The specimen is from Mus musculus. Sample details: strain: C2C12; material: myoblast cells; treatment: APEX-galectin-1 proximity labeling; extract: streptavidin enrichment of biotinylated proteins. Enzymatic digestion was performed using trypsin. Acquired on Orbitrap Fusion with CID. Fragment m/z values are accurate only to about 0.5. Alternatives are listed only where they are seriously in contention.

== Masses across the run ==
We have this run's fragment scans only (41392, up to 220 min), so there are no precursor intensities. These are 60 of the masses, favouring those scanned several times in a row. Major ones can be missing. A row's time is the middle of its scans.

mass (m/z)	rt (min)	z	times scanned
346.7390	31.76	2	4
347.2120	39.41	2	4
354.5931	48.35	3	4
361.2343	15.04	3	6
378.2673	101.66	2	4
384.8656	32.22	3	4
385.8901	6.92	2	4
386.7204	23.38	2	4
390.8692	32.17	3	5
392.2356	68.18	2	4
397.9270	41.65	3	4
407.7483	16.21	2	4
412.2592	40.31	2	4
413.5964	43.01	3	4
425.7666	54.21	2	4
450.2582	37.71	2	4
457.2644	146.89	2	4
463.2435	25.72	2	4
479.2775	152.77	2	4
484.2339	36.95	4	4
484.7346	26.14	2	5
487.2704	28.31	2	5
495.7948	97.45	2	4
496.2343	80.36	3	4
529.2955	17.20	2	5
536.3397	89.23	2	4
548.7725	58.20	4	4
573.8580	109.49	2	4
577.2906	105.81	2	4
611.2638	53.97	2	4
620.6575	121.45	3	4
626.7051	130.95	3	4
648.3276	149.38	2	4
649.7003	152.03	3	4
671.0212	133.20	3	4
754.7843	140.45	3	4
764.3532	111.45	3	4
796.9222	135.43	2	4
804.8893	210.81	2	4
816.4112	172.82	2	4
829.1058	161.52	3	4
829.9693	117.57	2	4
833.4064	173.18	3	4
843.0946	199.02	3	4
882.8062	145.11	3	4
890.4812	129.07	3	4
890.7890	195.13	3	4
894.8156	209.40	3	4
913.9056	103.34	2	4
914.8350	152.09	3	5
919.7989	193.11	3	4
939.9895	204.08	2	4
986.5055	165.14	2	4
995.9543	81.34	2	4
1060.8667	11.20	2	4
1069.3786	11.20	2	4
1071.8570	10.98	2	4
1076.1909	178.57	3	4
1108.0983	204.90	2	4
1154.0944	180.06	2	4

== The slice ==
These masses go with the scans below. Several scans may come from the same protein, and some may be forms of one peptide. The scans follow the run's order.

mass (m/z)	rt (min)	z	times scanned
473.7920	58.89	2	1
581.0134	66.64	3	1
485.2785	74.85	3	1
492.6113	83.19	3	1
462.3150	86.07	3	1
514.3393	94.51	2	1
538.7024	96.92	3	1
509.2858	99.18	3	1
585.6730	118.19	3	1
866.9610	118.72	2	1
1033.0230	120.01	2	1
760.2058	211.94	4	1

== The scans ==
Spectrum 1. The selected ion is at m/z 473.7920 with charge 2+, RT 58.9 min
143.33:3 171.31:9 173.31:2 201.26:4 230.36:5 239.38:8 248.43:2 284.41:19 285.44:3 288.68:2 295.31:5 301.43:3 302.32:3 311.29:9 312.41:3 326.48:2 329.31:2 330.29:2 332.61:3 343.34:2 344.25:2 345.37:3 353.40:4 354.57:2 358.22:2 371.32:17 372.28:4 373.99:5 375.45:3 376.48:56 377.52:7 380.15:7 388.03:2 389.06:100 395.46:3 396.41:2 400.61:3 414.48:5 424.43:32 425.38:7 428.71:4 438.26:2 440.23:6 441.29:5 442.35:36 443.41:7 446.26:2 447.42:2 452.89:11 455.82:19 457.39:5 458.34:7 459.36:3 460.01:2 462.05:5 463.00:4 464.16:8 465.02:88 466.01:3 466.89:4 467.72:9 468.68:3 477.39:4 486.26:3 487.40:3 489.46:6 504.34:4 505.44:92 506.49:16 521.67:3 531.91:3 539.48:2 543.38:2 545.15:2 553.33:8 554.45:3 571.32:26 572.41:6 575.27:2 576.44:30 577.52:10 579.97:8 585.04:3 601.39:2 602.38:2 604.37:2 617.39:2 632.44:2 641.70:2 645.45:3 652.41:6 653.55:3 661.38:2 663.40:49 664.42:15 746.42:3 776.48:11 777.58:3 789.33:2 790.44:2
Candidate peptides:
- AVLSAEK[+229.1629] - 99%
Source protein: Serpin H1 (Serpinh1, P19324) (or a close relative)
Assignments: 389.06 y5^2+; 505.44 y2; 465.02 prec-H2O^2+; 376.48 y1; 663.40 y4; 442.35 b5; 424.43 b5-H2O; 576.44 y3; 571.32 b6; 284.41 b3; 371.32 b4; 506.49 y2 iso1; 664.42 y4 iso1; 776.48 y5; 577.52 y3 iso1; 171.31 b2; 553.33 b6-H2O; 443.41 b5 iso1; 377.52 y1 iso1; 425.38 b5-H2O iso1; 572.41 b6 iso1; 372.28 b4 iso1; 777.58 y5 iso1; 554.45 b6-H2O iso1; 645.45 y4-H2O

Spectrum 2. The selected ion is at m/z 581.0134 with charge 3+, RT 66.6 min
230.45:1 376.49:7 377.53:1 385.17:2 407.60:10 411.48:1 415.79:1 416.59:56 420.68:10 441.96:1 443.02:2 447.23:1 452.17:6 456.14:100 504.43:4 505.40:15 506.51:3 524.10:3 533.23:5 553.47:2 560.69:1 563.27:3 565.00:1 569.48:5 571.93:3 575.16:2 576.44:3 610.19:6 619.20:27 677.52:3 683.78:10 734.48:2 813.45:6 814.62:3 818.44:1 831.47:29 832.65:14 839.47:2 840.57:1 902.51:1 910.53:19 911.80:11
Candidate peptides:
- K[+229.1629]PLEAAAPGTAEK[+229.1629] - 70%
- [+229.1629]-KPLEAAAPGTAEK[+229.1629] - 25%
Source protein: Serpin H1 (Serpinh1, P19324)
Assignments under the best match: 456.14 b7^2+; 416.59 y6^2+; 831.47 y6; 619.20 b11^2+; 910.53 b7; 505.40 y2; 832.65 y6 iso1; 407.60 y6-H2O^2+; 420.68 b6^2+; 683.78 b12^2+ or y12-H2O^2+; 376.49 y1; 813.45 y6-H2O; 452.17 y7^2+; 533.23 b9^2+; 504.43 b8^2+; 814.62 y6-H2O iso1; 524.10 b9-H2O^2+; 576.44 y3; 506.51 y2 iso1; 677.52 y4; 734.48 y5; 839.47 b6; 377.53 y1 iso1; 840.57 b6 iso1

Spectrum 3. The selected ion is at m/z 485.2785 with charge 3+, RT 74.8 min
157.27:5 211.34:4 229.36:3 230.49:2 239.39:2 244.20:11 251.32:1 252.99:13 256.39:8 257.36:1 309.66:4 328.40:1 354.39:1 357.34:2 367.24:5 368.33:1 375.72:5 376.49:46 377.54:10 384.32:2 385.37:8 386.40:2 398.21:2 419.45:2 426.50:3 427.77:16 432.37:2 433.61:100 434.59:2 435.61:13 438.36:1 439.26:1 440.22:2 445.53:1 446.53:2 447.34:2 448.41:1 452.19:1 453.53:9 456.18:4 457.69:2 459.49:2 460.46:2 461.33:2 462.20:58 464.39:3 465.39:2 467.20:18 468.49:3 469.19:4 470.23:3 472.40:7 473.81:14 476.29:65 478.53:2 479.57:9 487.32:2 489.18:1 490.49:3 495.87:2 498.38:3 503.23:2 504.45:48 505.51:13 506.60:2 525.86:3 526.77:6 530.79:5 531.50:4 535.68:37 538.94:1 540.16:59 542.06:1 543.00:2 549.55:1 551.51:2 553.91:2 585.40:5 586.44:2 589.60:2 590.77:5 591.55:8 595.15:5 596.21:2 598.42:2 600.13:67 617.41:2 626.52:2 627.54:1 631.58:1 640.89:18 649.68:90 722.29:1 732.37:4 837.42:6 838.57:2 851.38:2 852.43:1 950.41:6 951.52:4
Candidate peptides:
- GVVEVTHDLQK[+229.1629] - 99%
Source protein: Serpin H1 (Serpinh1, P19324)
Assignments: 433.61 y9^3+; 649.68 y9^2+; 600.13 y8^2+; 540.16 b10^2+; 504.45 y2; 376.49 y1; 535.68 y7^2+; 252.99 y2^2+; 505.51 y2 iso1; 435.61 y5^2+; 377.54 y1 iso1; 479.57 prec-H2O^3+; 385.37 b4; 256.39 b3; 837.42 b8; 157.27 b2; 585.40 b6; 386.40 b4 iso1; 838.57 b8 iso1; 586.44 b6 iso1

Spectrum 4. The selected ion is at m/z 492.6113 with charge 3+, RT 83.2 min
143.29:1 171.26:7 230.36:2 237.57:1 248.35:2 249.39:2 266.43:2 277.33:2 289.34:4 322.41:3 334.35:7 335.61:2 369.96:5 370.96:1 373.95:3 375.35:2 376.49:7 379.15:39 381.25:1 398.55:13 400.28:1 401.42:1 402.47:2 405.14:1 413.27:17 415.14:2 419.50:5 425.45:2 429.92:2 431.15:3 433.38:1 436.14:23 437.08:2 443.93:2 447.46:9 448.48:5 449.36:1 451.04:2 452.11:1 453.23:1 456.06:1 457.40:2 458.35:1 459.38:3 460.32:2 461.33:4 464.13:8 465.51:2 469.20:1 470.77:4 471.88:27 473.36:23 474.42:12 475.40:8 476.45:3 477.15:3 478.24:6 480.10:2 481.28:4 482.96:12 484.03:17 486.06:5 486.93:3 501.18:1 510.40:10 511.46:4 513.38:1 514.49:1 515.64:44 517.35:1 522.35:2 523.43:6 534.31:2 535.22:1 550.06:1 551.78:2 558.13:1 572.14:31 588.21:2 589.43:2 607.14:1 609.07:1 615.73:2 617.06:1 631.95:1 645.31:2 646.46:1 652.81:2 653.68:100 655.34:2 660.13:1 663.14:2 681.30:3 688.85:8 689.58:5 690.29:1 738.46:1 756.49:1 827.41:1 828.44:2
Candidate peptides:
- VAYISFGPHAGK[+229.1629] - 99%
Source protein: Large ribosomal subunit protein eL14 (Rpl14, Q9CR57)
Assignments: 653.68 y10^2+; 515.64 y8^2+; 572.14 y9^2+; 471.88 y7^2+; 436.14 y10^3+; 398.55 y6^2+; 447.46 b4; 376.49 y1; 171.26 b2; 334.35 b3; 534.31 b5

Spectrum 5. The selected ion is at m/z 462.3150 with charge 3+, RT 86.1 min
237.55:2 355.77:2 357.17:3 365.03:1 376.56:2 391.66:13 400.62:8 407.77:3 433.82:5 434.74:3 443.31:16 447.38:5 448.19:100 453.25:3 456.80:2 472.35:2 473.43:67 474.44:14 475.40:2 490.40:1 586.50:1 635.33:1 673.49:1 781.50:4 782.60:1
Candidate peptides:
- K[+229.1629]AVAISLPK[+229.1629] - 30%
- [+229.1629]-KAVAISLPK[+229.1629] - 20%
Source protein: Serpin H1 (Serpinh1, P19324), if the peptide is right
Assignments under the best match: 448.19 b7-H2O^2+; 473.43 y2; 474.44 y2 iso1; 391.66 b6-H2O^2+; 400.62 b6^2+; 781.50 b6-H2O; 357.17 b5^2+; 237.55 y2^2+; 673.49 y4

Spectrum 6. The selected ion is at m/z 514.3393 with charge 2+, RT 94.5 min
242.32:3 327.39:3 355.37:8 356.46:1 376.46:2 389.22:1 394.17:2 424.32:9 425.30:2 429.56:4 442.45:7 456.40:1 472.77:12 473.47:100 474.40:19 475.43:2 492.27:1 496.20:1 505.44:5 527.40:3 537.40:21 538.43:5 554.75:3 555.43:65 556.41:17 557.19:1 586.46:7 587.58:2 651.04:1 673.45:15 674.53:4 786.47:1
Candidate peptides:
- AVAISLPK[+229.1629] - 99%
Source protein: Serpin H1 (Serpinh1, P19324)
Assignments: 473.47 y2; 555.43 b6; 537.40 b6-H2O; 474.40 y2 iso1; 556.41 b6 iso1; 673.45 y4; 424.32 b5-H2O; 355.37 b4; 442.45 b5; 586.46 y3; 538.43 b6-H2O iso1; 505.44 prec-H2O^2+; 429.56 y6^2+; 674.53 y4 iso1; 327.39 a4; 242.32 b3; 527.40 a6; 425.30 b5-H2O iso1; 376.46 y1; 394.17 y5^2+; 587.58 y3 iso1; 356.46 b4 iso1

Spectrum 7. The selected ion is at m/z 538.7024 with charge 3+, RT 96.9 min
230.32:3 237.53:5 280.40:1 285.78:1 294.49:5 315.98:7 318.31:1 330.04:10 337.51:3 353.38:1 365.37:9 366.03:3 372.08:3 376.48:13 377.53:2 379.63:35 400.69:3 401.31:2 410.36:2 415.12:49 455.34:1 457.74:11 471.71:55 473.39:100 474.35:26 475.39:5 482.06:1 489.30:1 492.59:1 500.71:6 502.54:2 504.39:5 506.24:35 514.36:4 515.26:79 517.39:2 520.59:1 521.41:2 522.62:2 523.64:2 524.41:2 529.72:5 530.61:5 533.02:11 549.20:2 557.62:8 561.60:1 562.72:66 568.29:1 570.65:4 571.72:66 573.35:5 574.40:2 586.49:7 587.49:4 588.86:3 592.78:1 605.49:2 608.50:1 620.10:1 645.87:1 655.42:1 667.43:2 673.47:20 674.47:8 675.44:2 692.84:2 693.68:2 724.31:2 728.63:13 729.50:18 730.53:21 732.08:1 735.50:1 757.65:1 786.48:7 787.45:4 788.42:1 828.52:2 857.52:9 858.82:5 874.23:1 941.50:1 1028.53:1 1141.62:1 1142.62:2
Against scan 6, the neutral mass is about 586.42 Da heavier. The peaks in common include that scan's y1, y2, y3 and y4.
Candidate peptides:
- [+229.1629]-K[+229.1629]AVAISLPK[+229.1629] - 99%
Source protein: Serpin H1 (Serpinh1, P19324)
Assignments: 473.39 y2; 515.26 b6^2+; 571.72 b7^2+; 471.71 b5^2+; 415.12 b4^2+; 379.63 b3^2+; 474.35 y2 iso1; 673.47 y4; 729.50 a3; 376.48 y1; 533.02 prec-H2O^3+; 330.04 b2^2+; 857.52 y6; 674.47 y4 iso1; 586.49 y3; 786.48 y5; 787.45 y5 iso1; 514.36 y8^2+; 337.51 y4^2+; 377.53 y1 iso1

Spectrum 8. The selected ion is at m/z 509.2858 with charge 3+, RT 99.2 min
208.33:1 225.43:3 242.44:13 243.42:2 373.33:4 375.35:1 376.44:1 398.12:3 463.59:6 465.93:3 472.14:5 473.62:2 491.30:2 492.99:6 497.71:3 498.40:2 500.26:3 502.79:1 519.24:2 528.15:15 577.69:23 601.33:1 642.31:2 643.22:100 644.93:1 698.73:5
Candidate peptides:
- LQMVEMPLAHK[+229.1629] - 99%
Source protein: Serpin H1 (Serpinh1, P19324)
Assignments: 643.22 y9^2+; 577.69 y8^2+; 528.15 y7^2+; 242.44 b2; 373.33 b3; 398.12 y5^2+; 498.40 b9-H2O^2+

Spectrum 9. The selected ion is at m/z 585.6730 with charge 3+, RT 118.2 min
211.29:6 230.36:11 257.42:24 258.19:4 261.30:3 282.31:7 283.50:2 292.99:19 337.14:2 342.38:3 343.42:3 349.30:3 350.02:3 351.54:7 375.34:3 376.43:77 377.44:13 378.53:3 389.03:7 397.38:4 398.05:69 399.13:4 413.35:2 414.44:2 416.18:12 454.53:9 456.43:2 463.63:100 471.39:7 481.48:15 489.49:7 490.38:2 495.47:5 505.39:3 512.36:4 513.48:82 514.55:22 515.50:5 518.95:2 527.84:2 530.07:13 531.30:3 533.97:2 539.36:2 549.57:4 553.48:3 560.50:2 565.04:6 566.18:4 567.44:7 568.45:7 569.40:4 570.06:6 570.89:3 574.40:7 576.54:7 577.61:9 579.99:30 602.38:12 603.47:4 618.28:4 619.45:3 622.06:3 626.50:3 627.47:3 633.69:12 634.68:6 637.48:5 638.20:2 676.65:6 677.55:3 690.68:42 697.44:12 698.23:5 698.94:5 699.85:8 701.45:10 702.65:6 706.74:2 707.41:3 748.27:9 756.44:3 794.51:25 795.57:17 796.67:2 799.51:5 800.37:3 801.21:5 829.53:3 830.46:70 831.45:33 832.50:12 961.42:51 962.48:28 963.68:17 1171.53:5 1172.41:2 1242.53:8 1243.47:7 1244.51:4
Relative to scan 8, this peptide measures about 229.16 Da heavier. Recurring here: scan 8's y5^2+ and y7^2+. Shifted by that mass: scan 8's b2 to 471.39, b3 to 602.38.
Candidate peptides:
- [+229.1629]-LQMVEMPLAHK[+229.1629] - 99%
Source protein: Serpin H1 (Serpinh1, P19324)
Assignments: 463.63 y6^2+; 513.48 y2; 376.43 y1; 830.46 b5; 398.05 y5^2+; 961.42 b6; 690.68 b10^2+; 831.45 b5 iso1; 579.99 prec-H2O^3+; 962.48 b6 iso1; 794.51 y5; 257.42 y2^2+; 514.55 y2 iso1; 292.99 y3^2+; 481.48 b6^2+; 530.07 b7^2+; 377.44 y1 iso1; 602.38 b3; 416.18 b5^2+; 697.44 y4; 701.45 b4; 577.61 y8^2+ or b8-H2O^2+; 471.39 b2; 574.40 a3; 702.65 b4 iso1; 603.47 b3 iso1; 527.84 y7^2+

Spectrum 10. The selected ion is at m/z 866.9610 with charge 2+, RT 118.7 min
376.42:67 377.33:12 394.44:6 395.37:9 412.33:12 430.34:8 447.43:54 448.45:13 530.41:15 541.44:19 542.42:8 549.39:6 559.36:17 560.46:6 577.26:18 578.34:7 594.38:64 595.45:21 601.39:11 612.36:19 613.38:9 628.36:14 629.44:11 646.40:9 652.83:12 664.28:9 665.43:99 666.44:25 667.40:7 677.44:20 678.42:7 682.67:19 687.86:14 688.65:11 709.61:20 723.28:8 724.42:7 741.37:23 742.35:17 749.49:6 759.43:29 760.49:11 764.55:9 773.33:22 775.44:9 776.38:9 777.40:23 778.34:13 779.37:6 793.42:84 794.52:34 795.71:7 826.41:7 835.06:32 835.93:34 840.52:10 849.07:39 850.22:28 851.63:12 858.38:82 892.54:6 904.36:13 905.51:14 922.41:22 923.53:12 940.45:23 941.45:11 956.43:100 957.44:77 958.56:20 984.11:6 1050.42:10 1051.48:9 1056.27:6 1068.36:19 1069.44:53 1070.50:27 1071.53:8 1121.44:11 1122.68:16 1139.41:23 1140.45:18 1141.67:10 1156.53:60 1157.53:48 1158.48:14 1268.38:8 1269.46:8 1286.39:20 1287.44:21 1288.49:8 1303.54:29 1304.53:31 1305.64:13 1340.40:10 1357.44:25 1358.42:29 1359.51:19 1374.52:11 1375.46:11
Candidate peptides:
- STGLAFSLYQAM[+15.9949]AK[+229.1629] - 99%
Source protein: Serpin H1 (Serpinh1, P19324)
Assignments: 956.43 y6; 665.43 y4; 793.42 y5; 858.38 prec-H2O^2+; 957.44 y6 iso1; 376.42 y1; 594.38 y3; 1156.53 y8; 447.43 y2; 1069.44 y7; 1157.53 y8 iso1; 794.52 y5 iso1; 759.43 b8-H2O; 1303.54 y9; 1070.50 y7 iso1; 666.44 y4 iso1; 777.40 b8; 940.45 b9; 1139.41 b11; 922.41 b9-H2O; 595.45 y3 iso1; 1068.36 b10; 1140.45 b11 iso1; 577.26 b6; 559.36 b6-H2O; 687.86 y10^2+; 448.45 y2 iso1; 778.34 b8 iso1; 377.33 y1 iso1; 412.33 b5-H2O; 923.53 b9-H2O iso1; 1374.52 y10; 760.49 b8-H2O iso1; 941.45 b9 iso1; 1375.46 y10 iso1; 1121.44 b11-H2O; 1050.42 b10-H2O; 776.38 y5-NH3; 664.28 b7; 775.44 y5-H2O; 1269.46 b12-NH3; 1268.38 b12-H2O; 578.34 b6 iso1; 749.49 a8; 549.39 a6; 560.46 b6-H2O iso1

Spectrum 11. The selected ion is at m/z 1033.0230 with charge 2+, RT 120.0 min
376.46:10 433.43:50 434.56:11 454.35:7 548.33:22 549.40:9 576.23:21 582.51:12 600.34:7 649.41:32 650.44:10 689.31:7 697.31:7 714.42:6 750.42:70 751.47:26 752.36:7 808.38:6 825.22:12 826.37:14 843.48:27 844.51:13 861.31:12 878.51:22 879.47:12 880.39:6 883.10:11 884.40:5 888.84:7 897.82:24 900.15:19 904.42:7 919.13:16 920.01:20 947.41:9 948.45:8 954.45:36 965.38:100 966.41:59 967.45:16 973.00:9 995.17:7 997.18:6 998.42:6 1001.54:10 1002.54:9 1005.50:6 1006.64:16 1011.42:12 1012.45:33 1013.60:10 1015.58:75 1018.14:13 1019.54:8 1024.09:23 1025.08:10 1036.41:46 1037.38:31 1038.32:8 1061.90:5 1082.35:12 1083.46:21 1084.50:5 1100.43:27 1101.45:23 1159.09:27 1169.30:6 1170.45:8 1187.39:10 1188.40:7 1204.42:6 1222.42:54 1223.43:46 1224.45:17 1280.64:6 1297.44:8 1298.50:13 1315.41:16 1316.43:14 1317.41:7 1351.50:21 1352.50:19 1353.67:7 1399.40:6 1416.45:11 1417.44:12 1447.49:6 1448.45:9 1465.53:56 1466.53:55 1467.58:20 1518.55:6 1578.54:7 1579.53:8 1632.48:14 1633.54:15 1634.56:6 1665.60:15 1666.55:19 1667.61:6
Candidate peptides:
- SALQSINEWASQTTDGK[+229.1629] - 99%
Source protein: Serpin H1 (Serpinh1, P19324)
Assignments: 965.38 y7; 750.42 y5; 966.41 y7 iso1; 1465.53 y11; 1466.53 y11 iso1; 1222.42 y9; 433.43 y2; 1036.41 y8; 1223.43 y9 iso1; 954.45 y15^2+; 1012.45 b9-NH3; 649.41 y4; 1037.38 y8 iso1; 843.48 b8; 1100.43 b10; 751.47 y5 iso1; 1024.09 prec-H2O^2+; 1101.45 b10 iso1; 548.33 y3; 878.51 y6; 1083.46 b10-NH3; 1351.50 y10; 1352.50 y10 iso1; 1666.55 y13 iso1; 1665.60 y13; 826.37 b8-NH3; 1298.50 b12-NH3; 844.51 b8 iso1; 1011.42 b9-H2O; 582.51 b6-H2O; 879.47 y6 iso1; 434.56 y2 iso1; 1187.39 b11; 1013.60 b9-NH3 iso1; 650.44 y4 iso1; 376.46 y1; 947.41 y7-H2O; 549.40 y3 iso1; 1019.54 y8-NH3; 1170.45 b11-NH3; 1188.40 b11 iso1; 600.34 b6; 697.31 b7-NH3; 714.42 b7; 1084.50 b10-NH3 iso1

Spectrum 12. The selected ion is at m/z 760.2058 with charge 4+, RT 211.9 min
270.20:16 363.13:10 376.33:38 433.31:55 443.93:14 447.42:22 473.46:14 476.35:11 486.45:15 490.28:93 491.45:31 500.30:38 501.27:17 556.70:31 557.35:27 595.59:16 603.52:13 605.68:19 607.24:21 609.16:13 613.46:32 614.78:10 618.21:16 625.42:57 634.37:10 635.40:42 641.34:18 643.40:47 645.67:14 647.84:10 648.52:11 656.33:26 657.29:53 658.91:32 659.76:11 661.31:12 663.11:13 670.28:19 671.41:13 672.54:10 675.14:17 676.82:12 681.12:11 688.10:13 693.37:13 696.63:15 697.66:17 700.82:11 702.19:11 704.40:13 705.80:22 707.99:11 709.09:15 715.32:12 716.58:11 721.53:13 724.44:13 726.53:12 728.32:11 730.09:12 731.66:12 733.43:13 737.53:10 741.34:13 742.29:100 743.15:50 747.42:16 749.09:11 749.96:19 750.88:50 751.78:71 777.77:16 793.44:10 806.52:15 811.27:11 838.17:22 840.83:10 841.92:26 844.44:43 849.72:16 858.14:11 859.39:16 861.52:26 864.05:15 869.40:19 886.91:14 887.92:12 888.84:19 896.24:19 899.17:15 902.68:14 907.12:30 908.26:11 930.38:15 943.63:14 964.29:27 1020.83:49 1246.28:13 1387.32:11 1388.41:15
Candidate peptides:
- [+229.1629]-DQAVENILLSPLVVASSLGLVSLGGK[+229.1629] - 90%
Source protein: Serpin H1 (Serpinh1, P19324)
Assignments: 490.28 y3; 625.42 b4-H2O; 433.31 y2; 643.40 b4; 376.33 y1; 491.45 y3 iso1; 907.12 y17^2+; 709.09 y13^2+; 902.68 y7; 603.52 y4

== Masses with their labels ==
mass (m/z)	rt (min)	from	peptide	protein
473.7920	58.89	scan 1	AVLSAEK[+229.1629]	Serpinh1 (or a close relative)
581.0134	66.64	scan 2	K[+229.1629]PLEAAAPGTAEK[+229.1629] (site uncertain)	Serpinh1
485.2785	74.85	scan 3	GVVEVTHDLQK[+229.1629]	Serpinh1
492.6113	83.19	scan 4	VAYISFGPHAGK[+229.1629]	Rpl14
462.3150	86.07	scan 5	K[+229.1629]AVAISLPK[+229.1629] (only a guess)	Serpinh1, if the peptide is right
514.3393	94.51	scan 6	AVAISLPK[+229.1629]	Serpinh1
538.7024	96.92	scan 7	[+229.1629]-K[+229.1629]AVAISLPK[+229.1629]	Serpinh1
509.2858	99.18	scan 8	LQMVEMPLAHK[+229.1629]	Serpinh1
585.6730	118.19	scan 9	[+229.1629]-LQMVEMPLAHK[+229.1629]	Serpinh1
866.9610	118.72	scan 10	STGLAFSLYQAM[+15.9949]AK[+229.1629]	Serpinh1
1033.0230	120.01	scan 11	SALQSINEWASQTTDGK[+229.1629]	Serpinh1
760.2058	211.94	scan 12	[+229.1629]-DQAVENILLSPLVVASSLGLVSLGGK[+229.1629]	Serpinh1

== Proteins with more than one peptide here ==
- Scans 1, 2, 3, 6, 7, 8, 9, 10, 11 and 12: 9 peptides of Serpin H1 (Serpinh1, P19324). These scans cover residues 22-34, 46-85, 94-100, 167-183, 252-262 and 299-318 of its 417 residues. 1 of the peptides could also come from a close relative. Scan 5 may belong here too.